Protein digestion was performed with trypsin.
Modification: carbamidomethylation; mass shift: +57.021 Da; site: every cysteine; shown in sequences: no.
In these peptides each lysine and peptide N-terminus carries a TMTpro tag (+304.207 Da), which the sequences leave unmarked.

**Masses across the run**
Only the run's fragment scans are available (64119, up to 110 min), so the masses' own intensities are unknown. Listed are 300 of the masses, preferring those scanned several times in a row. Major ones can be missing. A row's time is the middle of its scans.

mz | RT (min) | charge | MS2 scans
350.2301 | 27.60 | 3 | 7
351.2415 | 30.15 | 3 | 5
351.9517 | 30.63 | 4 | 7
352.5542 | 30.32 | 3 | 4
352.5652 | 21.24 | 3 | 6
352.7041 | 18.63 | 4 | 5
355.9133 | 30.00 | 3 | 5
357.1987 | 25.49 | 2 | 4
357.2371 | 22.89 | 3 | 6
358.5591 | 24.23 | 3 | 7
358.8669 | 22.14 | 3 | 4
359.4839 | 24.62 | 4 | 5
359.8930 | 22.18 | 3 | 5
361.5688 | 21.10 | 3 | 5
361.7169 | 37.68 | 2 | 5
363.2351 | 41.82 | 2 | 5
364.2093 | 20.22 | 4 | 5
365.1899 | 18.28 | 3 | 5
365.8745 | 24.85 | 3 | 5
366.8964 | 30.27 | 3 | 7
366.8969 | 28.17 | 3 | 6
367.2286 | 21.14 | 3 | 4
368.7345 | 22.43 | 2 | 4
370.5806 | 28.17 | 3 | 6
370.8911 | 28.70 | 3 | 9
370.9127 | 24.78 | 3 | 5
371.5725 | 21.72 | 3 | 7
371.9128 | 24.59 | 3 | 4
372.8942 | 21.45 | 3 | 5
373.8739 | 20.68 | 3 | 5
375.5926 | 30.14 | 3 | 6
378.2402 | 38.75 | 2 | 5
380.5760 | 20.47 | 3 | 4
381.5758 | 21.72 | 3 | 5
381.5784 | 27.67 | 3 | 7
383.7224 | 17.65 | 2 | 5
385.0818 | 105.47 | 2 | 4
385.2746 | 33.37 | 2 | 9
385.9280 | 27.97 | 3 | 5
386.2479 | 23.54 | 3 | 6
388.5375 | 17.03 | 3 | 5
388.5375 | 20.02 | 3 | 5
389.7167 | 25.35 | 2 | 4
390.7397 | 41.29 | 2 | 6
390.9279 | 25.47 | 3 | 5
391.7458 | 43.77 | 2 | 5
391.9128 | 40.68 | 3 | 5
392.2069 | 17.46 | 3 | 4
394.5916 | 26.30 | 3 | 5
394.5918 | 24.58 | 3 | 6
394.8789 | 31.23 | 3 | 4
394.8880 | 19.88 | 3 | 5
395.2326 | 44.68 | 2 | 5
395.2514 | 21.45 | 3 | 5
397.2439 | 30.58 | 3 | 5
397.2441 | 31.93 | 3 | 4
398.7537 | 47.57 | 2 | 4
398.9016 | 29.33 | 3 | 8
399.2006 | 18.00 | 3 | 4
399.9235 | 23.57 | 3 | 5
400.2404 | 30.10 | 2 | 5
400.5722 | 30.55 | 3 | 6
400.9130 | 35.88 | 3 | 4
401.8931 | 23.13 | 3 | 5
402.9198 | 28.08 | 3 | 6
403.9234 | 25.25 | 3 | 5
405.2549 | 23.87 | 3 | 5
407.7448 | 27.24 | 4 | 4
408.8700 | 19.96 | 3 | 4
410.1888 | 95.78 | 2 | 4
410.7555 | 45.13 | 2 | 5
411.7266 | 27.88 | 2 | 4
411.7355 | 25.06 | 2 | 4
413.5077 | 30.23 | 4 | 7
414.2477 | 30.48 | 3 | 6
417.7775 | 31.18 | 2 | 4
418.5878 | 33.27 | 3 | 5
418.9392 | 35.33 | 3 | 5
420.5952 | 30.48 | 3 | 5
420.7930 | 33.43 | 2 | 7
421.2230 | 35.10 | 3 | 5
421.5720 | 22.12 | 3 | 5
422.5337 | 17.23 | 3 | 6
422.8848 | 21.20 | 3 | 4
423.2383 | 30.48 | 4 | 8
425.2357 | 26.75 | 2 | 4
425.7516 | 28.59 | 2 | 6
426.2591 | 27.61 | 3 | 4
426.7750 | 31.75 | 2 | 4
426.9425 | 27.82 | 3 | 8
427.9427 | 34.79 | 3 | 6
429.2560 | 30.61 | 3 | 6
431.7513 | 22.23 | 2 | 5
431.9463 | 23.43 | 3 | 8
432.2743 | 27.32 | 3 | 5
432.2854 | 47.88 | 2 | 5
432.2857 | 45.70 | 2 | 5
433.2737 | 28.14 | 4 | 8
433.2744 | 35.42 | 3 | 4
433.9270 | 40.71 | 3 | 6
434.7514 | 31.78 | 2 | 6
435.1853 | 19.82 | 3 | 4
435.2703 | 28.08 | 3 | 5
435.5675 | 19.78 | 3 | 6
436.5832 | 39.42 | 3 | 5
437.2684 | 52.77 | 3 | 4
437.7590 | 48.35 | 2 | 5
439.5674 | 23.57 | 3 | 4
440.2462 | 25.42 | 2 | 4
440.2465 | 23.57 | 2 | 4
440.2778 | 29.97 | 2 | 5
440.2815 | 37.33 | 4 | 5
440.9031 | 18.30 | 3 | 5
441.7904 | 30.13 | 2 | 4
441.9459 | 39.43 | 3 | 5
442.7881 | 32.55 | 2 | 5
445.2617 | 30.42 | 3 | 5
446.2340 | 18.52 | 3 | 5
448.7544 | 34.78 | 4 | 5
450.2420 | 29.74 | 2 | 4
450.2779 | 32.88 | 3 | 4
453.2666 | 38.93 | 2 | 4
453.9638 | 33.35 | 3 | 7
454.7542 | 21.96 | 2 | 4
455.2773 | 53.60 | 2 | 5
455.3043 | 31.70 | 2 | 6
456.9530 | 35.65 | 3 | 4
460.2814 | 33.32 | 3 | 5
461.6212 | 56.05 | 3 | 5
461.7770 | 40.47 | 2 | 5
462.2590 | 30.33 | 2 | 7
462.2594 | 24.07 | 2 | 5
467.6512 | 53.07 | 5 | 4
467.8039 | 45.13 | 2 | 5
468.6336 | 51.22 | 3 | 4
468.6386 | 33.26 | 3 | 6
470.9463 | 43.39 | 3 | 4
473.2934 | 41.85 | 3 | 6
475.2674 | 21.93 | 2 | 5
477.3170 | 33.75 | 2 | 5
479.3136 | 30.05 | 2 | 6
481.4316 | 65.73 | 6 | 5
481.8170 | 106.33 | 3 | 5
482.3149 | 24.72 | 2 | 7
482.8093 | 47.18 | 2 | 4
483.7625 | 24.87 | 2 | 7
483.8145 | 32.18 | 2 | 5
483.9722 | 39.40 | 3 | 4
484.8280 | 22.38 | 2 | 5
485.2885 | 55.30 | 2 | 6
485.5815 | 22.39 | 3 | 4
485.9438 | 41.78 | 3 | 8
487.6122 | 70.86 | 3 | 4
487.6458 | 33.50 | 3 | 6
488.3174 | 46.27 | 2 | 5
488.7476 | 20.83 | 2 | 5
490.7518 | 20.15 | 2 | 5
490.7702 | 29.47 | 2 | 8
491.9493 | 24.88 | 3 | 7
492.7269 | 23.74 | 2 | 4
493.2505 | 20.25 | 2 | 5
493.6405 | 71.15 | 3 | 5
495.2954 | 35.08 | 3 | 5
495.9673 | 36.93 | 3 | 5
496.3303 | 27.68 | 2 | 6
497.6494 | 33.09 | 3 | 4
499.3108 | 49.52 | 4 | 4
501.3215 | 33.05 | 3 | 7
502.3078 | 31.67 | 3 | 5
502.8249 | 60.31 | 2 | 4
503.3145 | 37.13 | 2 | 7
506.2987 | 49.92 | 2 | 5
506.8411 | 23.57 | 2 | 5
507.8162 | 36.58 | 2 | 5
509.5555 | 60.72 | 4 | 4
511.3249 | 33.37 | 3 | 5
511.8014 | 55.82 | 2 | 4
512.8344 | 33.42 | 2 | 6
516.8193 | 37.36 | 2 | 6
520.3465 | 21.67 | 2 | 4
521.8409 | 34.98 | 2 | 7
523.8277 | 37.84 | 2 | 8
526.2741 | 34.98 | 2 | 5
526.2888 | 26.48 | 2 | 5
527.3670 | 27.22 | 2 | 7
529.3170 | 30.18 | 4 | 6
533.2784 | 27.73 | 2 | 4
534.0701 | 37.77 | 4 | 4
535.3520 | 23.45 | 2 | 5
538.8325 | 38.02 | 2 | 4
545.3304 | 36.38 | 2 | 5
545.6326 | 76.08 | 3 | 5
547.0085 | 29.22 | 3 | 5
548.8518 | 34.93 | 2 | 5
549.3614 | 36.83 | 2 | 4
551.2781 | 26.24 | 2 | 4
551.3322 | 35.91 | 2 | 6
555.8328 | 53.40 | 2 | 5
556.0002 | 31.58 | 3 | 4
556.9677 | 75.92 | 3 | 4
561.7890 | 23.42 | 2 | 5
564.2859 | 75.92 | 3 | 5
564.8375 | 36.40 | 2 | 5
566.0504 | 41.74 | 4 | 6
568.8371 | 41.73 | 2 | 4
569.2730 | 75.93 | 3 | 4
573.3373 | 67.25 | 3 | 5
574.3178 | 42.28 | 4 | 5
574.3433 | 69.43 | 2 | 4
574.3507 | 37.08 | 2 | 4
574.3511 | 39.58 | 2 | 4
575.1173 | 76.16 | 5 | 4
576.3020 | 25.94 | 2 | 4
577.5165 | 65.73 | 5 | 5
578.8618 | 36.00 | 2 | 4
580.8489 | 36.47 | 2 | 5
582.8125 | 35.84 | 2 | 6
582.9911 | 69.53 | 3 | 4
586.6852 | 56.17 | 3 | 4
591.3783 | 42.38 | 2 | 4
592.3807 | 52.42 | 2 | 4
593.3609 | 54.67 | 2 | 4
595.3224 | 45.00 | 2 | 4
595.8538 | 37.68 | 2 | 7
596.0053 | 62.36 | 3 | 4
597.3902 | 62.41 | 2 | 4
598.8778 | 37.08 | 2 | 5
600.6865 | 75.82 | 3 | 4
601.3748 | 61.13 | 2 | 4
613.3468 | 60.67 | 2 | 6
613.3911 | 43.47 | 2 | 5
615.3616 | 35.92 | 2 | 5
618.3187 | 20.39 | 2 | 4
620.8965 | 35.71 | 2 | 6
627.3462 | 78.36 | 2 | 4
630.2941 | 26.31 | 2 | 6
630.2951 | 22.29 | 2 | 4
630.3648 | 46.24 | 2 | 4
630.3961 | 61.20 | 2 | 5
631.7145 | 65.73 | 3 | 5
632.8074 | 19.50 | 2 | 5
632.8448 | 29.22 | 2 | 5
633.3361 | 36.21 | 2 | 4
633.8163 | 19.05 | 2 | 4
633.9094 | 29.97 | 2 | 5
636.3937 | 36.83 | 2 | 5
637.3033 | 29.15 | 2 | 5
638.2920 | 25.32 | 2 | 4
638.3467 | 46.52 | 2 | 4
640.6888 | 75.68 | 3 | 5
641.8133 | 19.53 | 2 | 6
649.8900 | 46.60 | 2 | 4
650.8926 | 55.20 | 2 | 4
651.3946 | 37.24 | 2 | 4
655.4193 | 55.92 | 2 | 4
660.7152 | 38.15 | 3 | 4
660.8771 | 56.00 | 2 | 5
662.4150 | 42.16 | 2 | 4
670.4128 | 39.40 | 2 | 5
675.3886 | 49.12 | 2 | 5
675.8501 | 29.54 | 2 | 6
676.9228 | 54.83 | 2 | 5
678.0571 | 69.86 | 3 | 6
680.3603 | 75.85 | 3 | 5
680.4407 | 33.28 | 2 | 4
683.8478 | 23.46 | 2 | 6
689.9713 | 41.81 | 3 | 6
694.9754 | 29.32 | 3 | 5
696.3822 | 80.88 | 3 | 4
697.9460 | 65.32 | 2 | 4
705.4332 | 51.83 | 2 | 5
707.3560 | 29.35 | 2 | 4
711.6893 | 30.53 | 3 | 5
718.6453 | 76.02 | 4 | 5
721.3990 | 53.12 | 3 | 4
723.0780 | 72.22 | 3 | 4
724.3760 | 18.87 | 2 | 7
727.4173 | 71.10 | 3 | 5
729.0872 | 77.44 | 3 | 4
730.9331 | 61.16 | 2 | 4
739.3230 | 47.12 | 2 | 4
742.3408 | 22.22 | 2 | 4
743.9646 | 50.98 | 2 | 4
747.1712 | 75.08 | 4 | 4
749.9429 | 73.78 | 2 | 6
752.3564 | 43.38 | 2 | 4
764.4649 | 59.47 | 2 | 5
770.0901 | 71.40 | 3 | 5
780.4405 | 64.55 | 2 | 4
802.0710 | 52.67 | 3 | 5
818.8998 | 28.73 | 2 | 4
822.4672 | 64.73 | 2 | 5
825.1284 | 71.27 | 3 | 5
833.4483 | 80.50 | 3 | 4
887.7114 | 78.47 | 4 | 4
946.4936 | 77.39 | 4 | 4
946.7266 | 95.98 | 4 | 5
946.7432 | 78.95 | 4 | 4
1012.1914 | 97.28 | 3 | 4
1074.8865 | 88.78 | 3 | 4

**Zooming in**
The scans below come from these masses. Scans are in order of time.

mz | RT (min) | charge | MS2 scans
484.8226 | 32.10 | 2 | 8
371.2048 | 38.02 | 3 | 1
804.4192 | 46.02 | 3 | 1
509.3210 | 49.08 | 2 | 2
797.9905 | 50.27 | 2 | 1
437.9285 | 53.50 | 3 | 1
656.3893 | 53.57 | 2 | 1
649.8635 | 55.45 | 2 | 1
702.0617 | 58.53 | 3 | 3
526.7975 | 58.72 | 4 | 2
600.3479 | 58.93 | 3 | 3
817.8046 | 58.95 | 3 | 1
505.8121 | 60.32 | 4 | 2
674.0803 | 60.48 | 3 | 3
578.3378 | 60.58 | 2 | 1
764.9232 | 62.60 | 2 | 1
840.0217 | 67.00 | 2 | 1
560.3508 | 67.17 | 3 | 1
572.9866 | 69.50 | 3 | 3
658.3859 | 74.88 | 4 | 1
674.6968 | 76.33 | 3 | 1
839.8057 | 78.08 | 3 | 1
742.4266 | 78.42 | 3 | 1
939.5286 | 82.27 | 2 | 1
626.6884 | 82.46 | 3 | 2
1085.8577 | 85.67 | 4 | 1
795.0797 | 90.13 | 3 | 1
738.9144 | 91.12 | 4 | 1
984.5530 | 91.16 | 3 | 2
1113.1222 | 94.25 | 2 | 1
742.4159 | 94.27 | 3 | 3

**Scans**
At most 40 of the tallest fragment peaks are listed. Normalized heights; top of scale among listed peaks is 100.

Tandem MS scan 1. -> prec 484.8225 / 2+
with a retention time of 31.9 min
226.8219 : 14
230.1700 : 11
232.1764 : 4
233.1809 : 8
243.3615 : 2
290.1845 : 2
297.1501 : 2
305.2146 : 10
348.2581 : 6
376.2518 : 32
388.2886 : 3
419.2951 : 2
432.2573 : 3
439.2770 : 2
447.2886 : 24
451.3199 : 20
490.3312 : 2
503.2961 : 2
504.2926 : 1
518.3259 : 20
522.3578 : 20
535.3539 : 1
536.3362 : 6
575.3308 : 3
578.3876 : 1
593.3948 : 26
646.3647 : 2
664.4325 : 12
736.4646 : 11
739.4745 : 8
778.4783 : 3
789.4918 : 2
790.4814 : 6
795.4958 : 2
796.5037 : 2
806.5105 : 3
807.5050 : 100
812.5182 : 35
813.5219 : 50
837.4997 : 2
Fragment assignments: none made
Best hit: no peptide assigned

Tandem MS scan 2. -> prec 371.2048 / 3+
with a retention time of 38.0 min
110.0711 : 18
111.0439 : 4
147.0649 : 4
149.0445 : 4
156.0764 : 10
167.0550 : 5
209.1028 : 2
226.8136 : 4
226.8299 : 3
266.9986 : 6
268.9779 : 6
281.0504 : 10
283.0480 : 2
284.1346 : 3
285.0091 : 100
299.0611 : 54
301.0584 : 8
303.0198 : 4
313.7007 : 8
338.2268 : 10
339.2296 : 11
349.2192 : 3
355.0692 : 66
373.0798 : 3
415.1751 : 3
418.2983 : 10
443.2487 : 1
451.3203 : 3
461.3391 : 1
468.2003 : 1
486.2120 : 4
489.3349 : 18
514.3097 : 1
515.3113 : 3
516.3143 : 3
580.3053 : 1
Fragment assignments: 156.0764 (y1 +H) | 284.1346 (y3 +GA) | 415.1751 (y4 +M) | 486.2120 (y5 +A) | 418.2983 (b1 +L) | 489.3349 (b2 +A) | 313.7007 (b3^2 +H) | 349.2192 (b4^2 +A) | 443.2487 (b6^2 +MG) | 209.1028 (y2-18) | 461.3391 (a2) | 110.0711 (Imm-H)
Best hit: LAHAMGAH
Reliability: 0.99
Alternatives: none

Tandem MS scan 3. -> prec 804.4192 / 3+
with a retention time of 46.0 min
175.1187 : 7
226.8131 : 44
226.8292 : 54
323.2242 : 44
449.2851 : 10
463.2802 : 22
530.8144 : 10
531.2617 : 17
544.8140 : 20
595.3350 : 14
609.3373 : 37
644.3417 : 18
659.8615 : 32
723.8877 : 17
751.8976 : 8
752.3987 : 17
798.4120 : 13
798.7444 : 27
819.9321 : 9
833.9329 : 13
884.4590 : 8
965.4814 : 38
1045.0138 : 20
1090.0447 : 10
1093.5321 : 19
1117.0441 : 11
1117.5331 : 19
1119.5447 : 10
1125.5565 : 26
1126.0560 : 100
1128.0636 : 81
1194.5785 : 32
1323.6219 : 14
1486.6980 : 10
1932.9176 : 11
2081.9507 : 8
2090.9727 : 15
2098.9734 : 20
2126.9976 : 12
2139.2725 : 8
Fragment assignments: none made
Best hit: unidentified

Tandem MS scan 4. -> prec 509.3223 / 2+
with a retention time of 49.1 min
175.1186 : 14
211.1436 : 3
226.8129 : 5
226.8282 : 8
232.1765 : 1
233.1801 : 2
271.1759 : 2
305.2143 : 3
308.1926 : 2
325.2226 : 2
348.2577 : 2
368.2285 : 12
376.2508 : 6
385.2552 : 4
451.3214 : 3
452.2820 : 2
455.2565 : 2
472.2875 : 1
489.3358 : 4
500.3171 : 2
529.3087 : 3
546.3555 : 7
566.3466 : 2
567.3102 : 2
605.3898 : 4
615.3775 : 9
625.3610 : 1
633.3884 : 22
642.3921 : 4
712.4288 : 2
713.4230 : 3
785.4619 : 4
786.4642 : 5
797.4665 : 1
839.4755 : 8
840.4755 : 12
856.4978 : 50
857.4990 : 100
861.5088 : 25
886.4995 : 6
Fragment assignments: 175.1186 (y1 +R) | 385.2552 (y3 +PI) | 472.2875 (y4 +S) | 529.3087 (y5 +G) | 642.3921 (y6 +L) | 376.2508 (b1 +A) | 489.3358 (b2 +L) | 546.3555 (b3 +G) | 633.3884 (b4 +S) | 271.1759 (y2-17) | 368.2285 (y3-17) | 455.2565 (y4-17) | 625.3610 (y6-17) | 615.3775 (b4-18) | 712.4288 (b5-18) | 348.2577 (a1) | 605.3898 (a4) | 500.3171 (prec-18^2) | 305.2143 (cleaved tag)
Best hit: ALGSPIR
Reliability: 0.75
Alternatives: ALGSPLR - 0.20

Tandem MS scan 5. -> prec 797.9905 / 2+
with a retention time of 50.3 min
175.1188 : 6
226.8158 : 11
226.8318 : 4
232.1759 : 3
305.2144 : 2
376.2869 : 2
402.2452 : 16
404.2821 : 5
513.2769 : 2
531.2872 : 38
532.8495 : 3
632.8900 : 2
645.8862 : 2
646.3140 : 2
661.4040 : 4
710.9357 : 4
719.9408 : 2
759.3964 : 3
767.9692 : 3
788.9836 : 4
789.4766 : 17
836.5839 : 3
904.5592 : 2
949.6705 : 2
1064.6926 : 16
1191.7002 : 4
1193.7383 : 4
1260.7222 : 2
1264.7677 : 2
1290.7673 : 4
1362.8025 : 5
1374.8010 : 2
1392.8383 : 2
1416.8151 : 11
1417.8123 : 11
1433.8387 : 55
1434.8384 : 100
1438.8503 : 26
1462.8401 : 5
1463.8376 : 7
Fragment assignments: 175.1188 (y1 +R) | 402.2452 (y4 +AGV) | 531.2872 (y5 +E) | 646.3140 (y6 +D) | 759.3964 (y7 +L) | 1191.7002 (y8 +K) | 404.2821 (b1 +V) | 836.5839 (b2 +K) | 949.6705 (b3 +L) | 1064.6926 (b4 +D) | 532.8495 (b4^2) | 1193.7383 (b5 +E) | 1264.7677 (b6 +A) | 632.8900 (b6^2) | 661.4040 (b7^2 +G) | 710.9357 (b8^2 +V) | 513.2769 (y5-18) | 376.2869 (a1) | 788.9836 (prec-18^2) | 789.4766 (prec-17^2) | 305.2144 (cleaved tag)
Best hit: VKLDEAGVR
Reliability: 0.99
Alternatives: none

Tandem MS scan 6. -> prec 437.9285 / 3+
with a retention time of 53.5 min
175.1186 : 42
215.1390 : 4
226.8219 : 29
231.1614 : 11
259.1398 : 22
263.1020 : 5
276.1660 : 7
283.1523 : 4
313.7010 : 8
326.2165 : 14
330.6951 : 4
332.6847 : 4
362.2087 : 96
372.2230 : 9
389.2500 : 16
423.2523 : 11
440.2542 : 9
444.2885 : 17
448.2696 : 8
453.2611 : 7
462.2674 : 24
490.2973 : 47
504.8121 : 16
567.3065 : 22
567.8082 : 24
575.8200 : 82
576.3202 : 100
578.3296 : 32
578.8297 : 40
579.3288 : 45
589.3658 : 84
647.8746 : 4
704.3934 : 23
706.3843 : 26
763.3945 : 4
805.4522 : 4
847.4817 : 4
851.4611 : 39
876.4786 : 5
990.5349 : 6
Fragment assignments: 175.1186 (y1 +R) | 276.1660 (y2 +T) | 389.2500 (y3 +L) | 490.2973 (y4 +T) | 589.3658 (y5 +V) | 704.3934 (y6 +D) | 851.4611 (y7 +F) | 231.1614 (b1^2 +R) | 362.2087 (b3^2 +FD) | 462.2674 (b5^2 +VT) | 259.1398 (y2-17) | 372.2230 (y3-17) | 706.3843 (b3-17) | 805.4522 (b4-17) | 453.2611 (b5-18^2) | 215.1390 (int TL) | 263.1020 (int FD)
Best hit: RFDVTLTR
Reliability: 0.99
Alternatives: none

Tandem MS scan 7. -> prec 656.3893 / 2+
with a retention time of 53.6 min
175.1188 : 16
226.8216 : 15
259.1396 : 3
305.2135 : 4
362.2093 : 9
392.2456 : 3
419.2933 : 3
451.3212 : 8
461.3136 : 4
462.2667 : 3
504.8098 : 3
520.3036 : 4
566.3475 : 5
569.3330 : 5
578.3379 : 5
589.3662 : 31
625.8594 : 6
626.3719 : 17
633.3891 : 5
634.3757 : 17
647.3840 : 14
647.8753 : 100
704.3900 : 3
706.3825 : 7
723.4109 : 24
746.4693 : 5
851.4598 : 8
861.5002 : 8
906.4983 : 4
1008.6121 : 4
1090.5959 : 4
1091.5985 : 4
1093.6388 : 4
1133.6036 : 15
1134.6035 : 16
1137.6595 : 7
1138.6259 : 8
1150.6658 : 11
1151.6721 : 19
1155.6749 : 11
The same neutral mass as scan 6, in a different charge state and at about the same time. Recurring here: scan 6's b5^2, y1, y5, y6 and y7.
Fragment assignments: 175.1188 (y1 +R) | 589.3662 (y5) | 704.3900 (y6 +D) | 851.4598 (y7 +F) | 461.3136 (b1 +R) | 723.4109 (b3 +FD) | 462.2667 (b5^2 +VT) | 1137.6595 (b7 +LT) | 569.3330 (b7^2) | 259.1396 (y2-17) | 706.3825 (b3-17) | 906.4983 (b5-17) | 647.3840 (prec-18^2) | 647.8753 (prec-17^2) | 305.2135 (cleaved tag)
Best hit: RFDVTLTR
Reliability: 0.99
Alternatives: none

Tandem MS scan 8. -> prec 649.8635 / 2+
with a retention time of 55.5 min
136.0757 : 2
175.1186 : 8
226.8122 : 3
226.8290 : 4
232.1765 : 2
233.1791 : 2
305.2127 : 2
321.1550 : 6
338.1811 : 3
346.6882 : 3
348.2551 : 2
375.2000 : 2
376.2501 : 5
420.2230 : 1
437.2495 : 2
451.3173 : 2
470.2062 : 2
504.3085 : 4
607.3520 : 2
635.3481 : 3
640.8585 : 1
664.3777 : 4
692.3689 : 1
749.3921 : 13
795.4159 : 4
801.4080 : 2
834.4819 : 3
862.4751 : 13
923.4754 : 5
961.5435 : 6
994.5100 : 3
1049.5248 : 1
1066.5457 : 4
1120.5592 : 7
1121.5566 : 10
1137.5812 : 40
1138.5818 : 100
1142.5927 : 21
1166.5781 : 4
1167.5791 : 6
Fragment assignments: 175.1186 (y1 +R) | 338.1811 (y2 +Y) | 437.2495 (y3 +V) | 607.3520 (y5 +GL) | 664.3777 (y6 +G) | 795.4159 (y7 +M) | 923.4754 (y8 +Q) | 376.2501 (b1 +A) | 504.3085 (b2 +Q) | 635.3481 (b3 +M) | 692.3689 (b4 +G) | 749.3921 (b5 +G) | 862.4751 (b6 +L) | 961.5435 (b7 +V) | 321.1550 (y2-17) | 420.2230 (y3-17) | 348.2551 (a1) | 834.4819 (a6) | 640.8585 (prec-18^2) | 136.0757 (Imm-Y) | 305.2127 (cleaved tag)
Best hit: AQMGGLVYR
Reliability: 0.99
Alternatives: none

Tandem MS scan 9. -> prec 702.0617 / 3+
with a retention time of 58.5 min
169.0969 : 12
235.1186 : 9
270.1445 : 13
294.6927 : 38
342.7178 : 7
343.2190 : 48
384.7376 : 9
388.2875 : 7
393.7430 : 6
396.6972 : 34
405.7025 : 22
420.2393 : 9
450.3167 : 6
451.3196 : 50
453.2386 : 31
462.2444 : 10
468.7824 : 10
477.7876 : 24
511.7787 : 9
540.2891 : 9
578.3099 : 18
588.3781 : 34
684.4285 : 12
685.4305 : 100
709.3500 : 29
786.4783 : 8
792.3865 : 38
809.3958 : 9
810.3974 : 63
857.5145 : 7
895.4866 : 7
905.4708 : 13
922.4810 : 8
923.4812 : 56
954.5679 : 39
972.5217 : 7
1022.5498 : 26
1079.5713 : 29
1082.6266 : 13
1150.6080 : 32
Fragment assignments: 451.3196 (y1 +K) | 588.3781 (y2 +H) | 294.6927 (y2^2) | 685.4305 (y3 +P) | 343.2190 (y3^2) | 786.4783 (y4 +T) | 393.7430 (y4^2) | 857.5145 (y5 +A) | 954.5679 (y6 +P) | 477.7876 (y6^2) | 1082.6266 (y8 +GA) | 420.2393 (b1 +D) | 578.3099 (b3 +GT) | 709.3500 (b4 +M) | 810.3974 (b5 +T) | 923.4812 (b6 +L) | 1022.5498 (b7 +V) | 1079.5713 (b8 +G) | 1150.6080 (b9 +A) | 384.7376 (y4-18^2) | 468.7824 (y6-18^2) | 792.3865 (b5-18) | 905.4708 (b6-18) | 895.4866 (a6) | 169.0969 (int AP) | 235.1186 (int PH) | 270.1445 (int PAT)
Best hit: DGTMTLVGAPATPHK
Reliability: 0.99
Alternatives: none

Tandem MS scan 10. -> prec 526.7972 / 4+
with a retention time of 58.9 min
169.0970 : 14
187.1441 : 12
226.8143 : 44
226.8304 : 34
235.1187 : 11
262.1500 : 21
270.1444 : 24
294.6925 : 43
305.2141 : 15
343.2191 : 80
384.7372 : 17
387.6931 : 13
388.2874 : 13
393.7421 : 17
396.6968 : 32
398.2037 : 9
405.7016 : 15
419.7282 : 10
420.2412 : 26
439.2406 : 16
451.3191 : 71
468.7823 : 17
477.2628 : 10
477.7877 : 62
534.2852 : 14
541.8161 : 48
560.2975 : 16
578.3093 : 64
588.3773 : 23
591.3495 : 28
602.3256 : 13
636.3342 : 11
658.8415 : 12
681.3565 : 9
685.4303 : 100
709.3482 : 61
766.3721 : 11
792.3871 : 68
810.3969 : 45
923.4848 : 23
Same neutral mass as scan 9, at another charge and at about the same time. Recurring here: that scan's b6, y1, y2, y2^2, y3, y3^2, y4^2 and y6^2.
Fragment assignments: 451.3191 (y1 +K) | 588.3773 (y2 +H) | 294.6925 (y2^2) | 685.4303 (y3 +P) | 343.2191 (y3^2) | 393.7421 (y4^2 +T) | 477.7877 (y6^2 +PA) | 541.8161 (y8^2 +GA) | 591.3495 (y9^2 +V) | 420.2412 (b1 +D) | 477.2628 (b2 +G) | 578.3093 (b3 +T) | 709.3482 (b4 +M) | 810.3969 (b5 +T) | 923.4848 (b6 +L) | 384.7372 (y4-18^2) | 468.7823 (y6-18^2) | 560.2975 (b3-18) | 792.3871 (b5-18) | 681.3565 (a4) | 169.0970 (int AP) | 235.1187 (int PH) | 270.1444 (int PAT) | 305.2141 (cleaved tag)
Best hit: DGTMTLVGAPATPHK
Reliability: 0.99
Alternatives: none

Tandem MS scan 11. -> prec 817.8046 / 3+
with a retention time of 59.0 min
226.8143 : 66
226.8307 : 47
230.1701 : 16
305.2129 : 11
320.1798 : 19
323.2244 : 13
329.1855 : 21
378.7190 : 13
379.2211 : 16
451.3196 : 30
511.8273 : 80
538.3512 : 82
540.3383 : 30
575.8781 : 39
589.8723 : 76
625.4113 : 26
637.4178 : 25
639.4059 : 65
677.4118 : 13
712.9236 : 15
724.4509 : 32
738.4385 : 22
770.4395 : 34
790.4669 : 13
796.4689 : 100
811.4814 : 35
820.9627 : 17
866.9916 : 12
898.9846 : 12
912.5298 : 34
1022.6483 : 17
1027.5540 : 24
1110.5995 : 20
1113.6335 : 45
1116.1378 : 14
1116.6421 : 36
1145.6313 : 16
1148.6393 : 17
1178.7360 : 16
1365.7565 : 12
Fragment assignments: 451.3196 (y1 +K) | 538.3512 (y2 +S) | 637.4178 (y3 +V) | 724.4509 (y4 +S) | 811.4814 (y5 +S) | 912.5298 (y6 +T) | 1027.5540 (y7 +D) | 1022.6483 (b4) | 511.8273 (b4^2) | 540.3383 (b5^2 +G) | 1178.7360 (b6 +V) | 589.8723 (b6^2) | 639.4059 (b7^2 +V) | 712.9236 (b8^2 +M[+15.9949]) | 770.4395 (b9^2 +D) | 820.9627 (b10^2 +T) | 1110.5995 (y8-64) | 1365.7565 (y11-64) | 898.9846 (b12-18^2) | 796.4689 (prec-64^3) | 305.2129 (cleaved tag)
Best hit: KGLDGVVM[+15.9949]DTSSVSK
Reliability: 0.99
Alternatives: none

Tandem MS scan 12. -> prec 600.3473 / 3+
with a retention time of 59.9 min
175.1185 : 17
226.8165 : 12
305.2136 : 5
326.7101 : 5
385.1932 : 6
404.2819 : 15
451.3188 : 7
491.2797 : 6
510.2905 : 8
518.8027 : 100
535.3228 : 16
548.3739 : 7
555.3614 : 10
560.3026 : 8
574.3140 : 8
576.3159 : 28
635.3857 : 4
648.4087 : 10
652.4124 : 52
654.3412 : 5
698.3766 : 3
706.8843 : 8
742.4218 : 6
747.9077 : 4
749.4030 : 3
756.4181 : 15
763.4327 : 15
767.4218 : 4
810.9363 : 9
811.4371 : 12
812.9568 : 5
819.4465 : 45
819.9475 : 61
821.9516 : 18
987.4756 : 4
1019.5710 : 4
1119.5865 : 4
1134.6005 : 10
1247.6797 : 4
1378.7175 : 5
Fragment assignments: 175.1185 (y1 +R) | 555.3614 (y5) | 652.4124 (y6 +P) | 326.7101 (y6^2) | 518.8027 (y9^2 +NNR) | 576.3159 (y10^2 +D) | 698.3766 (y12^2 +MI) | 404.2819 (b1 +V) | 535.3228 (b2 +M) | 648.4087 (b3 +I) | 763.4327 (b4 +D) | 574.3140 (b7^2 +NNR) | 706.8843 (b10^2 +PPA) | 756.4181 (b11^2 +V) | 812.9568 (b12^2 +L) | 635.3857 (y6-17) | 1019.5710 (y9-17) | 510.2905 (y9-17^2) | 1134.6005 (y10-17) | 1247.6797 (y11-17) | 1378.7175 (y12-17) | 747.9077 (b11-17^2) | 385.1932 (int NNR) | 305.2136 (cleaved tag)
Best hit: VMIDNNRPPAVLR
Reliability: 0.99
Alternatives: none

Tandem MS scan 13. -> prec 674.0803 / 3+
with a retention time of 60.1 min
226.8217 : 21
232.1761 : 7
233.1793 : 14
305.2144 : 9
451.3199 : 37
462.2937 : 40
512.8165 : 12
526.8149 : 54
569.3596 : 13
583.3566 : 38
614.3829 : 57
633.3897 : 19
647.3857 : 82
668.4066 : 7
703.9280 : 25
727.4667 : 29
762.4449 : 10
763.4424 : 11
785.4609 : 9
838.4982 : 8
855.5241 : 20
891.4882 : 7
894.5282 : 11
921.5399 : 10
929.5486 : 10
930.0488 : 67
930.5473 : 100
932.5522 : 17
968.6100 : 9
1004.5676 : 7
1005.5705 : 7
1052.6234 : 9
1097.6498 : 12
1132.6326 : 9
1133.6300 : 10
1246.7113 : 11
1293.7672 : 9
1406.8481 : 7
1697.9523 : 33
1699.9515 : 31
Fragment assignments: 451.3199 (y1 +K) | 614.3829 (y2 +Y) | 727.4667 (y3 +I) | 855.5241 (y4 +Q) | 968.6100 (y5 +I) | 1097.6498 (y6 +E) | 462.2937 (b3^2 +KAD) | 1052.6234 (b4 +E) | 526.8149 (b4^2) | 583.3566 (b5^2 +I) | 1293.7672 (b6 +Q) | 647.3857 (b6^2) | 1406.8481 (b7 +I) | 703.9280 (b7^2) | 785.4609 (b8^2 +Y) | 838.4982 (y4-17) | 668.4066 (prec-17^3) | 305.2144 (cleaved tag)
Best hit: KADEIQIYK
Reliability: 0.99
Alternatives: none

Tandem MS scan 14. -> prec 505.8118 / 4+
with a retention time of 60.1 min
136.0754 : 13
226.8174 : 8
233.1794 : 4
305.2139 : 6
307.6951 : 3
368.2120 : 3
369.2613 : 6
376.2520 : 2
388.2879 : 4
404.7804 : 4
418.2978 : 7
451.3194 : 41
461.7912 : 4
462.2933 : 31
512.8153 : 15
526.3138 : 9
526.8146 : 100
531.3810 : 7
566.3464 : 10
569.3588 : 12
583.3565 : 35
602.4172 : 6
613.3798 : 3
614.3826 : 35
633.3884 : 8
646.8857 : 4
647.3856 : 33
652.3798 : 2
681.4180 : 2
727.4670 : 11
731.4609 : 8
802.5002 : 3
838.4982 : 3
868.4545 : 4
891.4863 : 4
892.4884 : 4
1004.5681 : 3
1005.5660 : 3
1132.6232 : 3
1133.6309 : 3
Same neutral mass as scan 13, at another charge and at about the same time. Shared peaks include scan 13's b3^2, b4^2, b5^2, b6^2, y1, y2 and y3.
Fragment assignments: 451.3194 (y1 +K) | 614.3826 (y2 +Y) | 307.6951 (y2^2) | 727.4670 (y3 +I) | 369.2613 (b1^2 +K) | 404.7804 (b2^2 +A) | 462.2933 (b3^2 +D) | 526.8146 (b4^2 +E) | 583.3565 (b5^2 +I) | 647.3856 (b6^2 +Q) | 838.4982 (y4-17) | 136.0754 (Imm-Y) | 305.2139 (cleaved tag)
Best hit: KADEIQIYK
Reliability: 0.99
Alternatives: none

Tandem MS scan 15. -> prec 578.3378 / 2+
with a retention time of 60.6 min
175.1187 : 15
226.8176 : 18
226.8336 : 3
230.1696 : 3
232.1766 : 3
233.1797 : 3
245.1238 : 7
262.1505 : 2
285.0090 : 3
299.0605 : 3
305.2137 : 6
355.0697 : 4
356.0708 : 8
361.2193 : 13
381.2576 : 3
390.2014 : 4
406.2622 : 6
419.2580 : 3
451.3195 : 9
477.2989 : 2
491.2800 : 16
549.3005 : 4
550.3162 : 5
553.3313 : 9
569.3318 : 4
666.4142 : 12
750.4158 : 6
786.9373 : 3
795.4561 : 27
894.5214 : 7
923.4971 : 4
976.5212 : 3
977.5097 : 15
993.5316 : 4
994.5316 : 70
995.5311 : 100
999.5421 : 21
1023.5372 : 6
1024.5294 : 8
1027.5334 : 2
Fragment assignments: 175.1187 (y1 +R) | 262.1505 (y2 +S) | 361.2193 (y3 +V) | 750.4158 (y6 +FLE) | 406.2622 (b1 +T) | 553.3313 (b2 +F) | 666.4142 (b3 +L) | 795.4561 (b4 +E) | 894.5214 (b5 +V) | 245.1238 (y2-17) | 569.3318 (prec-18^2) | 390.2014 (int FLE) | 305.2137 (cleaved tag)
Best hit: TFLEVSR
Reliability: 0.99
Alternatives: none

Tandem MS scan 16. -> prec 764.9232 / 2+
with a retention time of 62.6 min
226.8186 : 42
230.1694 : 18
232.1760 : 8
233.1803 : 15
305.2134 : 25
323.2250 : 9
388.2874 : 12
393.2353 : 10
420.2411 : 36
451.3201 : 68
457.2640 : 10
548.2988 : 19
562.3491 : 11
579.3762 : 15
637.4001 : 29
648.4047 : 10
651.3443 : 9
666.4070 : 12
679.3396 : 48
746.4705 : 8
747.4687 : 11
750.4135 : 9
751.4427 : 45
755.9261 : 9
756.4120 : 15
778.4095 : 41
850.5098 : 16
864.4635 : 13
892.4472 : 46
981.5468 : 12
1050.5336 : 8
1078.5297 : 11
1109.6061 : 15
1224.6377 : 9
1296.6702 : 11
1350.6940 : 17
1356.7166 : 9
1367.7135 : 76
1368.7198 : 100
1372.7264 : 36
Fragment assignments: 451.3201 (y1 +K) | 637.4001 (y2 +W) | 751.4427 (y3 +N) | 850.5098 (y4 +V) | 981.5468 (y5 +M) | 1109.6061 (y6 +Q) | 420.2411 (b1 +D) | 548.2988 (b2 +Q) | 679.3396 (b3 +M) | 778.4095 (b4 +V) | 892.4472 (b5 +N) | 1078.5297 (b6 +W) | 651.3443 (a3) | 750.4135 (a4) | 1050.5336 (a6) | 755.9261 (prec-18^2) | 756.4120 (prec-17^2) | 305.2134 (cleaved tag)
Best hit: DQMVNWK
Reliability: 0.99
Alternatives: none

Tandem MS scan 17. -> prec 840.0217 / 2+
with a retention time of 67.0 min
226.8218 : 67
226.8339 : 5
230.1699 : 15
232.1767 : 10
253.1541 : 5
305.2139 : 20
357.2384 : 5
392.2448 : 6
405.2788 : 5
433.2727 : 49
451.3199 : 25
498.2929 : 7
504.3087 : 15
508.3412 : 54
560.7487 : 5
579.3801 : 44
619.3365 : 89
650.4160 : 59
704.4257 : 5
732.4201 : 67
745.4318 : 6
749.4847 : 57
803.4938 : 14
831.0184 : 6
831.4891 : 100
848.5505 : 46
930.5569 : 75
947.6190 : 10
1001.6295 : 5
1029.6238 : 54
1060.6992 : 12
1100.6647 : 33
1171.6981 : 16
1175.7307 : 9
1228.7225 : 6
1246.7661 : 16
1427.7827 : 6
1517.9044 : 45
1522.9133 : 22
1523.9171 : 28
Fragment assignments: 451.3199 (y1 +K) | 508.3412 (y2 +G) | 579.3801 (y3 +A) | 650.4160 (y4 +A) | 749.4847 (y5 +V) | 848.5505 (y6 +V) | 947.6190 (y7 +V) | 1060.6992 (y8 +L) | 1175.7307 (y9 +D) | 1246.7661 (y10 +A) | 433.2727 (b1 +Q) | 504.3087 (b2 +A) | 619.3365 (b3 +D) | 732.4201 (b4 +L) | 831.4891 (b5 +V) | 930.5569 (b6 +V) | 1029.6238 (b7 +V) | 1100.6647 (b8 +A) | 1171.6981 (b9 +A) | 1228.7225 (b10 +G) | 405.2788 (a1) | 704.4257 (a4) | 803.4938 (a5) | 1001.6295 (a7) | 831.0184 (prec-18^2) | 305.2139 (cleaved tag)
Best hit: QADLVVVAAGK
Reliability: 0.99
Alternatives: none

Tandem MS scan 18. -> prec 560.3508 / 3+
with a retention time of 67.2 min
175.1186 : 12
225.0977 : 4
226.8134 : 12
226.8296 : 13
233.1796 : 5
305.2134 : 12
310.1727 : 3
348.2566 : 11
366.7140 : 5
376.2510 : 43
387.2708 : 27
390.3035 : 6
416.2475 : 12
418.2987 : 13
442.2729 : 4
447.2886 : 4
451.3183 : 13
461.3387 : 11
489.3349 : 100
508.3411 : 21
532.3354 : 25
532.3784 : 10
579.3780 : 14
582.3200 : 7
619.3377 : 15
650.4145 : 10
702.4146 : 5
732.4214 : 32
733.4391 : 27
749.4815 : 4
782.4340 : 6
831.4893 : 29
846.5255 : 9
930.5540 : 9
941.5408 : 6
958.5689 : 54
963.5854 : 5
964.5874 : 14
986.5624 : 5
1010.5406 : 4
Same neutral mass as scan 17, in a different charge state and at about the same time. The peaks in common include scan 17's b4, b5, b6, y1, y2, y3, y4 and y5.
Fragment assignments: 451.3183 (y1 +K) | 508.3411 (y2 +G) | 579.3780 (y3 +A) | 650.4145 (y4 +A) | 749.4815 (y5 +V) | 619.3377 (b3 +QAD) | 732.4214 (b4 +L) | 831.4893 (b5 +V) | 930.5540 (b6 +V) | 305.2134 (cleaved tag)
Best hit: QADLVVVAAGK
Reliability: 0.98
Alternatives: none

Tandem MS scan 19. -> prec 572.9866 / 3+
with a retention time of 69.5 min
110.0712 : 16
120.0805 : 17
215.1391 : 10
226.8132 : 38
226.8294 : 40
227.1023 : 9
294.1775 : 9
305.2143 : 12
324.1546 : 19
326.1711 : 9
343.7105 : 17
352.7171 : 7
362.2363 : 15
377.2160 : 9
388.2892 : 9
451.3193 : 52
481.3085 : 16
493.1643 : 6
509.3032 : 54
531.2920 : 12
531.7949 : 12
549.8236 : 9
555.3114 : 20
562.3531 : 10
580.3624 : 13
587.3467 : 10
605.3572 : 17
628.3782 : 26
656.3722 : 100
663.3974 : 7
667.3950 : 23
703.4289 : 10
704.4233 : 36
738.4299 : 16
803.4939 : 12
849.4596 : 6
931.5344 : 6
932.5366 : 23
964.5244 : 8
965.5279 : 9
Fragment assignments: 451.3193 (y1 +K) | 580.3624 (y2 +E) | 667.3950 (y3 +S) | 738.4299 (y4 +A) | 964.5244 (y6 +PE) | 531.2920 (y7^2 +P) | 362.2363 (b1 +G) | 509.3032 (b2 +F) | 656.3722 (b3 +F) | 562.3531 (y2-18) | 849.4596 (y5-18) | 481.3085 (a2) | 628.3782 (a3) | 227.1023 (int PE) | 324.1546 (int PPE) | 120.0805 (Imm-F) | 305.2143 (cleaved tag) | 531.7949 (y7^2 13C) | 965.5279 (y6 13C)
Best hit: GFFPPEASEK
Reliability: 0.99
Alternatives: none

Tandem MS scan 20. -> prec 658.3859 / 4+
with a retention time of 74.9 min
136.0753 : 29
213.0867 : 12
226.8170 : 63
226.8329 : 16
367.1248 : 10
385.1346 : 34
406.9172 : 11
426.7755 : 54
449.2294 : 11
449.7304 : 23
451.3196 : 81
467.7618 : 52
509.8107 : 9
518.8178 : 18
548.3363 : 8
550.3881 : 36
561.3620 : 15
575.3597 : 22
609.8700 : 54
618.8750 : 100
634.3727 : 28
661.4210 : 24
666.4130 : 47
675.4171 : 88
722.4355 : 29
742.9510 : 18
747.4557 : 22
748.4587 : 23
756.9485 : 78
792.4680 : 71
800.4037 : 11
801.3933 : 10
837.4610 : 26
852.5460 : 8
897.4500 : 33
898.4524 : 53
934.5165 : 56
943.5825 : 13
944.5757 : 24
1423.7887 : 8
Fragment assignments: 451.3196 (y1 +K) | 550.3881 (y2 +V) | 722.4355 (y4 +GD) | 837.4610 (y5 +D) | 934.5165 (y6 +P) | 467.7618 (y6^2) | 852.5460 (b2 +KD) | 426.7755 (b2^2) | 518.8178 (b4^2 +PS) | 575.3597 (b5^2 +L) | 618.8750 (b6^2 +S) | 675.4171 (b7^2 +L) | 756.9485 (b8^2 +Y) | 792.4680 (b9^2 +A) | 509.8107 (b4-18^2) | 609.8700 (b6-18^2) | 666.4130 (b7-18^2) | 213.0867 (int DP) | 385.1346 (int PDGD) | 136.0753 (Imm-Y)
Best hit: KDPSLSLYAIPDGDVK
Reliability: 0.99
Alternatives: none
Probable second peptide in the scan: ESILLTIPPGSQAGQR [z=3] - 634.3727 (b3) | 747.4557 (b4) | 800.4037 (y8) | 897.4500 (y9)

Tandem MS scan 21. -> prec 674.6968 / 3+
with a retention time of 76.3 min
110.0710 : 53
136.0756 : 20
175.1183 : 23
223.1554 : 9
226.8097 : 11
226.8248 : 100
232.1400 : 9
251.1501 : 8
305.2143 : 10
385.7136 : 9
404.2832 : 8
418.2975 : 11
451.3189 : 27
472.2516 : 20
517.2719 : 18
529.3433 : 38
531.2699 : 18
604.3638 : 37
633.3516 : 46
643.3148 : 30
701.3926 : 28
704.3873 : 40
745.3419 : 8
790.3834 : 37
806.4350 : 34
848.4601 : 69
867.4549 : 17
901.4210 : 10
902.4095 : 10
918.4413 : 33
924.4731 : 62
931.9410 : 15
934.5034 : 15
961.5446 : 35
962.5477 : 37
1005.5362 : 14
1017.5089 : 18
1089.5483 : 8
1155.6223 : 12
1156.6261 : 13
Fragment assignments: 175.1183 (y1 +R) | 529.3433 (y4 +QLL) | 701.3926 (y6 +GD) | 848.4601 (y7 +F) | 961.5446 (y8 +L) | 1155.6223 (y10 +GH) | 404.2832 (b1 +V) | 633.3516 (b3 +ND) | 704.3873 (b4 +A) | 867.4549 (b5 +Y) | 924.4731 (b6 +G) | 531.2699 (b7^2 +H) | 223.1554 (int HL-28) | 251.1501 (int HL) | 110.0710 (Imm-H) | 136.0756 (Imm-Y) | 305.2143 (cleaved tag) | 962.5477 (y8 13C) | 1156.6261 (y10 13C)
Best hit: VNDAYGHLFGDQLLR
Reliability: 0.99
Alternatives: none
Probable second peptide in the scan: LGEAMQAVQFGNPAER [z=3] - 472.2516 (y4) | 604.3638 (b3) | 643.3148 (y6) | 790.3834 (y7) | 806.4350 (b5) | 918.4413 (y8) | 1005.5362 (b7) | 1017.5089 (y9)

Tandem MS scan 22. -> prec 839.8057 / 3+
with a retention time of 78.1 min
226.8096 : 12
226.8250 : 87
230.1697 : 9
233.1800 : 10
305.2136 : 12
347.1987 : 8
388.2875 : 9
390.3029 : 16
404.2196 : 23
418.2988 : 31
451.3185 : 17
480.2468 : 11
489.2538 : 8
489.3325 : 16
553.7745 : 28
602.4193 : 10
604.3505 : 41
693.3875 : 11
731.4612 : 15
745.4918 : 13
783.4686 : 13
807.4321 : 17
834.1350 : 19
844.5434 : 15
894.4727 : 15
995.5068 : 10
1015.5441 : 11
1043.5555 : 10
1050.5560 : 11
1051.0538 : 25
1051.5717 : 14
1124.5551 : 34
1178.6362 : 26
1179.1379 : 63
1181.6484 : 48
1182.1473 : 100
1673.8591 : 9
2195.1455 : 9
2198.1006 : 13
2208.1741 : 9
Fragment assignments: 451.3185 (y1 +K) | 604.3505 (y8^2) | 1673.8591 (y12) | 1050.5560 (y16^2) | 418.2988 (b1 +L) | 489.3325 (b2 +A) | 602.4193 (b3 +L) | 731.4612 (b4 +E) | 844.5434 (b5 +L) | 390.3029 (a1) | 834.1350 (prec-17^3) | 305.2136 (cleaved tag) | 1051.0538 (y16^2 13C)
Best hit: LALELSYTDATGLREEK
Reliability: 0.90
Alternatives: none

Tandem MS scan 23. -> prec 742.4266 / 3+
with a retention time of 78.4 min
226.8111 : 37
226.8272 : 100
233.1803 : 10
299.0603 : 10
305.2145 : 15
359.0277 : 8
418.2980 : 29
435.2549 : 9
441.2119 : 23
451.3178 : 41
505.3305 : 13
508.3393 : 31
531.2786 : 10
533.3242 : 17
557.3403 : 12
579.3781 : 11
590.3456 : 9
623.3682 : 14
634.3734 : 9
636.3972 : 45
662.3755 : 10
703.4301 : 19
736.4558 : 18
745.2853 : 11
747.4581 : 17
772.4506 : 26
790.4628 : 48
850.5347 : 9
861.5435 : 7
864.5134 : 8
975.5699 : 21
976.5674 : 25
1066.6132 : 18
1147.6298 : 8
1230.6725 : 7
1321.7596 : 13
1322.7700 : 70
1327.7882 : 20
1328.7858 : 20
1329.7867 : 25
Fragment assignments: 451.3178 (y1 +K) | 579.3781 (y2 +Q) | 636.3972 (y3 +G) | 864.5134 (y5 +EV) | 418.2980 (b1 +L) | 533.3242 (b2 +N[+0.9840]) | 590.3456 (b3 +G) | 703.4301 (b4 +I) | 790.4628 (b5 +S) | 1147.6298 (b8 +PPY) | 772.4506 (b5-18) | 1230.6725 (b9-18) | 505.3305 (a2) | 305.2145 (cleaved tag)
Best hit: LN[+0.9840]GISPPYTIEVGQK
Reliability: 0.99
Alternatives: none

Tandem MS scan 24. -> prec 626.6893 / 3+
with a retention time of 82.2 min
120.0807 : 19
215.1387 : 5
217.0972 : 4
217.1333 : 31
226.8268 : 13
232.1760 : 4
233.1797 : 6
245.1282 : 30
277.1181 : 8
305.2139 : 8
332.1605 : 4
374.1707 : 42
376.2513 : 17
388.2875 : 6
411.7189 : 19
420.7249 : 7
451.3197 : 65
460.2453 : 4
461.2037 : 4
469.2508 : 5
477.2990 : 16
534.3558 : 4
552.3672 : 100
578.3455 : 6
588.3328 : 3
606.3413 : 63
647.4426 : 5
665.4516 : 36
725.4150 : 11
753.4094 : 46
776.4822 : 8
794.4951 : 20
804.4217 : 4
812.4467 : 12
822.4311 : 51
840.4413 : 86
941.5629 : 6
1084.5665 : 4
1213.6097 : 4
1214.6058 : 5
Fragment assignments: 451.3197 (y1 +K) | 552.3672 (y2 +T) | 665.4516 (y3 +L) | 794.4951 (y4 +E) | 941.5629 (y5 +F) | 376.2513 (b1 +A) | 477.2990 (b2 +T) | 606.3413 (b3 +E) | 753.4094 (b4 +F) | 840.4413 (b5 +S) | 1084.5665 (b7 +PF) | 1213.6097 (b8 +E) | 534.3558 (y2-18) | 647.4426 (y3-18) | 776.4822 (y4-18) | 588.3328 (b3-18) | 822.4311 (b5-18) | 578.3455 (a3) | 725.4150 (a4) | 812.4467 (a5) | 215.1387 (int LT) | 217.1333 (int PF-28) | 245.1282 (int PF) | 277.1181 (int EF) | 332.1605 (int FSP) | 374.1707 (int PFE) | 461.2037 (int EFSP) | 120.0807 (Imm-F) | 305.2139 (cleaved tag) | 1214.6058 (b8 13C)
Best hit: ATEFSPFELTK
Reliability: 0.99
Alternatives: none

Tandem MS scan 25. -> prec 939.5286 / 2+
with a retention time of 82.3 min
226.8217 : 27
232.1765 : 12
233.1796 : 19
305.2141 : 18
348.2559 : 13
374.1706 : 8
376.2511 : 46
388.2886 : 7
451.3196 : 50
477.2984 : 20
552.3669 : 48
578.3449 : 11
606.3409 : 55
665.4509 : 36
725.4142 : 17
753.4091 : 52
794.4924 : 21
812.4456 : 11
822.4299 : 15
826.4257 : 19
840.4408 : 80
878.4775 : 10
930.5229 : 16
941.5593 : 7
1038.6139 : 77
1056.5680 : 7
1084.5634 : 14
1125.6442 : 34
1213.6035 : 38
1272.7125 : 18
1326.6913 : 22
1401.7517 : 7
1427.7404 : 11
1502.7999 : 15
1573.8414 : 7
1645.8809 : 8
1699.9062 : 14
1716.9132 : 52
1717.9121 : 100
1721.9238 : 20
The same neutral mass as scan 24, in a different charge state and at about the same time. The peaks in common include that scan's b5, b7, b8, y1, y2, y3, y4 and y5.
Fragment assignments: 451.3196 (y1 +K) | 552.3669 (y2 +T) | 665.4509 (y3 +L) | 794.4924 (y4 +E) | 941.5593 (y5 +F) | 1038.6139 (y6 +P) | 1125.6442 (y7 +S) | 1272.7125 (y8 +F) | 1401.7517 (y9 +E) | 1502.7999 (y10 +T) | 376.2511 (b1 +A) | 477.2984 (b2 +T) | 606.3409 (b3 +E) | 753.4091 (b4 +F) | 840.4408 (b5 +S) | 1084.5634 (b7 +PF) | 1213.6035 (b8 +E) | 1326.6913 (b9 +L) | 1427.7404 (b10 +T) | 822.4299 (b5-18) | 348.2559 (a1) | 578.3449 (a3) | 725.4142 (a4) | 812.4456 (a5) | 1056.5680 (a7) | 930.5229 (prec-18^2) | 374.1706 (int PFE) | 305.2141 (cleaved tag)
Best hit: ATEFSPFELTK
Reliability: 0.99
Alternatives: none

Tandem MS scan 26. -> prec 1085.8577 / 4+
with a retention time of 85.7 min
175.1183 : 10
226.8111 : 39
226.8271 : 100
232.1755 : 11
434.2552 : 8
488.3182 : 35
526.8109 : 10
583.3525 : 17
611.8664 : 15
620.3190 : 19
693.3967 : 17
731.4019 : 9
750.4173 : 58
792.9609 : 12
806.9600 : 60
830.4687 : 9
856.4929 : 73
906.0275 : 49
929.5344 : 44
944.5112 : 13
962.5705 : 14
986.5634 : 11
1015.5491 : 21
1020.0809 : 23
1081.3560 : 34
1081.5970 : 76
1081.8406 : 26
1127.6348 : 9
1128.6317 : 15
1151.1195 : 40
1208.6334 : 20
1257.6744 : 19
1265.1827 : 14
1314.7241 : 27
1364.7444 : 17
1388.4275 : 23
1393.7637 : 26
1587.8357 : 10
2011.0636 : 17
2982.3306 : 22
Fragment assignments: 175.1183 (y1 +R) | 488.3182 (y4 +LTV) | 731.4019 (y6 +QD) | 830.4687 (y7 +V) | 944.5112 (y8 +N) | 1015.5491 (y9 +A) | 1128.6317 (y10 +L) | 1257.6744 (y11 +E) | 929.5344 (y14^2 +PAK) | 986.5634 (y15^2 +N) | 1151.1195 (y18^2 +SQN) | 1208.6334 (y19^2 +D) | 1265.1827 (y20^2 +L) | 434.2552 (b1 +E) | 620.3190 (b3 +AD) | 526.8109 (b4^2 +K) | 583.3525 (b5^2 +L) | 611.8664 (b6^2 +G) | 693.3967 (b7^2 +Y) | 750.4173 (b8^2 +N) | 806.9600 (b9^2 +L) | 856.4929 (b10^2 +V) | 906.0275 (b11^2 +V) | 962.5705 (b12^2 +L) | 1020.0809 (b13^2 +D) | 1127.6348 (b15^2 +SQ) | 1081.3560 (prec-17^4)
Best hit: EADKLGYNLVVLDSQNNPAKELANVQDLTVR with an M+1 precursor
Reliability: 0.99
Alternatives: none

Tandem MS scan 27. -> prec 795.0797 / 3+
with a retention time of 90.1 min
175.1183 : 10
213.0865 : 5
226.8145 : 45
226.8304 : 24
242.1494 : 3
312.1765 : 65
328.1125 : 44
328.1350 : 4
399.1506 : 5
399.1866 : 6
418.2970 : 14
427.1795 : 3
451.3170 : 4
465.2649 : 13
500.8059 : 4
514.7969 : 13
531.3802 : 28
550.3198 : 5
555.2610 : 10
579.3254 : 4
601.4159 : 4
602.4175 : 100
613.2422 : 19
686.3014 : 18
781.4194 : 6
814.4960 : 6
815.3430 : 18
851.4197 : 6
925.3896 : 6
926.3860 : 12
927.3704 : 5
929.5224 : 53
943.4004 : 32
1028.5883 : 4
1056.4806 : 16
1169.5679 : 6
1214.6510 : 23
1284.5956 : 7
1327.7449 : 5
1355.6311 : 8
Fragment assignments: 175.1183 (y1 +R) | 312.1765 (y2 +H) | 555.2610 (y5 +GAD) | 686.3014 (y6 +M) | 815.3430 (y7 +E) | 943.4004 (y8 +Q) | 1056.4806 (y9 +I) | 1169.5679 (y10 +L) | 1284.5956 (y11 +D) | 1355.6311 (y12 +A) | 418.2970 (b1 +L) | 531.3802 (b2 +L) | 602.4175 (b3 +A) | 814.4960 (b5 +PD) | 929.5224 (b6 +D) | 1028.5883 (b7 +V) | 1214.6510 (b9 +AD) | 1327.7449 (b10 +L) | 925.3896 (y8-18) | 213.0865 (int PD) | 242.1494 (int IQ) | 328.1125 (int PDD) | 399.1506 (int APDD) | 427.1795 (int PDDV) | 613.2422 (int PDDVAD)
Best hit: LLAPDDVADLIQEMGADHR
Reliability: 0.99
Alternatives: none

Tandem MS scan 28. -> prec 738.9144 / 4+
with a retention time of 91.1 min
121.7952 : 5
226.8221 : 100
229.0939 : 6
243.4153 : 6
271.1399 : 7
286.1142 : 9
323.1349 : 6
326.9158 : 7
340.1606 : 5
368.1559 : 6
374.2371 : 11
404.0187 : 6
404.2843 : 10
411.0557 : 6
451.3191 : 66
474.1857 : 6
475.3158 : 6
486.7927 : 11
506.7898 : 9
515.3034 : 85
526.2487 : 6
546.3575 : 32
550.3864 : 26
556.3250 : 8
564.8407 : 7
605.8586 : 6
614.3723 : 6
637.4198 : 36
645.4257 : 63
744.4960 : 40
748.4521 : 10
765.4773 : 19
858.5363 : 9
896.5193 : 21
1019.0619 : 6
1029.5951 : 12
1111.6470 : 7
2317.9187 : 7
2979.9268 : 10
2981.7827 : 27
Fragment assignments: 451.3191 (y1 +K) | 550.3864 (y2 +V) | 637.4198 (y3 +S) | 765.4773 (y4 +Q) | 896.5193 (y5 +M) | 404.2843 (b1 +V) | 475.3158 (b2 +A) | 546.3575 (b3 +A) | 645.4257 (b4 +V) | 744.4960 (b5 +V) | 858.5363 (b6 +N) | 1029.5951 (b8 +NG) | 748.4521 (y4-17) | 374.2371 (y4-18^2) | 1111.6470 (b9-17) | 229.0939 (int NN) | 271.1399 (int NGV) | 286.1142 (int NNG)
Best hit: VAAVVNNGVVLESDVDGLMQSVK with an M+1 precursor
Reliability: 0.99
Alternatives: none

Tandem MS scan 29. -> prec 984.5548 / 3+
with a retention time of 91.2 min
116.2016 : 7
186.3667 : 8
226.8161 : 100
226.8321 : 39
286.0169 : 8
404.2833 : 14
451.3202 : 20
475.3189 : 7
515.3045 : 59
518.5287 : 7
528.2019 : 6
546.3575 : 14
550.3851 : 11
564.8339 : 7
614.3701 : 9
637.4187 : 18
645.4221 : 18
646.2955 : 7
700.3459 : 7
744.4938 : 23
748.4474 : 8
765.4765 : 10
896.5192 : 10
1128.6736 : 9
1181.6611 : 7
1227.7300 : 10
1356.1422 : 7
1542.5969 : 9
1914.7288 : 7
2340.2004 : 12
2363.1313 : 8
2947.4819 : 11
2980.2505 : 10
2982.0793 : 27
Fragment assignments: 451.3202 (y1 +K) | 550.3851 (y2 +V) | 637.4187 (y3 +S) | 765.4765 (y4 +Q) | 896.5192 (y5 +M) | 1181.6611 (y8 +DGL) | 404.2833 (b1 +V) | 475.3189 (b2 +A) | 546.3575 (b3 +A) | 645.4221 (b4 +V) | 744.4938 (b5 +V) | 1128.6736 (b9) | 1227.7300 (b10 +V) | 748.4474 (y4-17)
Best hit: VAAVVNNGVVLESDVDGLMQSVK
Reliability: 0.99
Alternatives: none

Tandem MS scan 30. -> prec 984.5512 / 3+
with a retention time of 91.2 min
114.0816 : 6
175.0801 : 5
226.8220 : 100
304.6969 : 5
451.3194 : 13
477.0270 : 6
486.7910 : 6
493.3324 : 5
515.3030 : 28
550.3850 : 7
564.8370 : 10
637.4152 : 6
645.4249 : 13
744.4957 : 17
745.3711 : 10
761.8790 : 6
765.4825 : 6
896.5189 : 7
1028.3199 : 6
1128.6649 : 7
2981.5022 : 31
Same precursor as scan 29 and at about the same time. Shared peaks include scan 29's b4, b5, b9, y1, y2, y3, y4 and y5.
Fragment assignments: 451.3194 (y1 +K) | 550.3850 (y2 +V) | 637.4152 (y3 +S) | 765.4825 (y4 +Q) | 896.5189 (y5 +M) | 645.4249 (b4) | 744.4957 (b5 +V) | 1128.6649 (b9)
Best hit: VAAVVNNGVVLESDVDGLMQSVK
Reliability: 0.90
Alternatives: none

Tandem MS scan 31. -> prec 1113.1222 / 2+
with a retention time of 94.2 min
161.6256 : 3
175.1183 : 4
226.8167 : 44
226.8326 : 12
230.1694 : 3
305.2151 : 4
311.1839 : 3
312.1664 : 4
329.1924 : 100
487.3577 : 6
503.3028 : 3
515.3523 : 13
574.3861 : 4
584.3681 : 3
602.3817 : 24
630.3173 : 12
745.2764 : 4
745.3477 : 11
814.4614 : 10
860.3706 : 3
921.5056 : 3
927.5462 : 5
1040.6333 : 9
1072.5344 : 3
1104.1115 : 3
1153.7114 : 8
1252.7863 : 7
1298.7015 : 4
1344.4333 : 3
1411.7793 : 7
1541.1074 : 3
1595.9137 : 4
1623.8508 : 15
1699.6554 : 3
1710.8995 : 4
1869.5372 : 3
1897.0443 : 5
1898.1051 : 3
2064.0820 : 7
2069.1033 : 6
Fragment assignments: 175.1183 (y1 +R) | 329.1924 (y3 +PG) | 630.3173 (y6 +VSD) | 745.3477 (y7 +D) | 860.3706 (y8 +D) | 1072.5344 (y10 +VL) | 1298.7015 (y12 +LL) | 1411.7793 (y13 +I) | 1623.8508 (y15 +PD) | 1710.8995 (y16 +S) | 515.3523 (b2 +PL) | 602.3817 (b3 +S) | 814.4614 (b5 +PD) | 927.5462 (b6 +I) | 1040.6333 (b7 +L) | 1153.7114 (b8 +L) | 1252.7863 (b9 +V) | 1595.9137 (b12 +LDD) | 1897.0443 (b15 +VSD) | 311.1839 (y3-18) | 312.1664 (y3-17) | 584.3681 (b3-18) | 487.3577 (a2) | 574.3861 (a3) | 1104.1115 (prec-18^2) | 305.2151 (cleaved tag)
Best hit: PLSPDILLVLDDVSDPGR
Reliability: 0.99
Alternatives: none

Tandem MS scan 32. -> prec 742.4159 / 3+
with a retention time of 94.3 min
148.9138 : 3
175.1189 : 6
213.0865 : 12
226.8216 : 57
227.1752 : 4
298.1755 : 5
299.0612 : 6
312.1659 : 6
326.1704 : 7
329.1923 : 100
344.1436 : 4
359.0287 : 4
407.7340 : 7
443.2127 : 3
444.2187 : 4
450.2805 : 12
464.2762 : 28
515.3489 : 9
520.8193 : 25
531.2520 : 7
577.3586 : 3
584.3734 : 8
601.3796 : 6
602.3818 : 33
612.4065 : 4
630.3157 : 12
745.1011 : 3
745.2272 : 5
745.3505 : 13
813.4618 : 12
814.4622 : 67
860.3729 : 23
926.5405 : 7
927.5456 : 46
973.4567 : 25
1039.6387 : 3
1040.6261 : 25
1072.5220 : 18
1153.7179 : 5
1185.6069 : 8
The same neutral mass as scan 31, in a different charge state and at about the same time. Shared peaks include that scan's b7, b8, y1, y3, y6, y7, y8 and y10.
Fragment assignments: 175.1189 (y1 +R) | 329.1923 (y3 +PG) | 444.2187 (y4 +D) | 531.2520 (y5 +S) | 630.3157 (y6 +V) | 745.3505 (y7 +D) | 860.3729 (y8 +D) | 973.4567 (y9 +L) | 1072.5220 (y10 +V) | 1185.6069 (y11 +L) | 515.3489 (b2 +PL) | 602.3818 (b3 +S) | 814.4622 (b5 +PD) | 927.5456 (b6 +I) | 1040.6261 (b7 +L) | 1153.7179 (b8 +L) | 312.1659 (y3-17) | 584.3734 (b3-18) | 213.0865 (int PD) | 227.1752 (int IL) | 298.1755 (int LSP) | 326.1704 (int PDI) | 344.1436 (int LDD) | 443.2127 (int VLDD)
Best hit: PLSPDILLVLDDVSDPGR
Reliability: 0.99
Alternatives: none

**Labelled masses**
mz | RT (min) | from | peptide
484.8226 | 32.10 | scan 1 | unknown
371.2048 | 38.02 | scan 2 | LAHAMGAH
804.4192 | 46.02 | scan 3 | unknown
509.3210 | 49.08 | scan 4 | ALGSPIR (I or L uncertain)
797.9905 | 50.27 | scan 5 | VKLDEAGVR
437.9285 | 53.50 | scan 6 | RFDVTLTR
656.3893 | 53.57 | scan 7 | RFDVTLTR
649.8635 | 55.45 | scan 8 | AQMGGLVYR
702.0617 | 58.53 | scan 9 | DGTMTLVGAPATPHK
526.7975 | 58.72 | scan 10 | DGTMTLVGAPATPHK
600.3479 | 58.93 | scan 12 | VMIDNNRPPAVLR
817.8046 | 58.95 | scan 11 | KGLDGVVM[+15.9949]DTSSVSK
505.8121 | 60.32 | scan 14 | KADEIQIYK
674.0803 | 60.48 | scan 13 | KADEIQIYK
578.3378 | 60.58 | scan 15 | TFLEVSR
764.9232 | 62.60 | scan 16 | DQMVNWK
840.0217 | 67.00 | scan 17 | QADLVVVAAGK
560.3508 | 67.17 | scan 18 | QADLVVVAAGK
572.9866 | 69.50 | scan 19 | GFFPPEASEK
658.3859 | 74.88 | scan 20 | KDPSLSLYAIPDGDVK
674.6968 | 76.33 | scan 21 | VNDAYGHLFGDQLLR
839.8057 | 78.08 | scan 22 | LALELSYTDATGLREEK
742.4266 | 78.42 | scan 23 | LN[+0.9840]GISPPYTIEVGQK
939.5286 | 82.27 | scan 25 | ATEFSPFELTK
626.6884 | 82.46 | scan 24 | ATEFSPFELTK
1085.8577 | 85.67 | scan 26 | EADKLGYNLVVLDSQNNPAKELANVQDLTVR with an M+1 precursor
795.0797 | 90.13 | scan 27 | LLAPDDVADLIQEMGADHR
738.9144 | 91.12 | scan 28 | VAAVVNNGVVLESDVDGLMQSVK with an M+1 precursor
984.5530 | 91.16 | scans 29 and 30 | VAAVVNNGVVLESDVDGLMQSVK
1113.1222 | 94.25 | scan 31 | PLSPDILLVLDDVSDPGR
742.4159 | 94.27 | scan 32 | PLSPDILLVLDDVSDPGR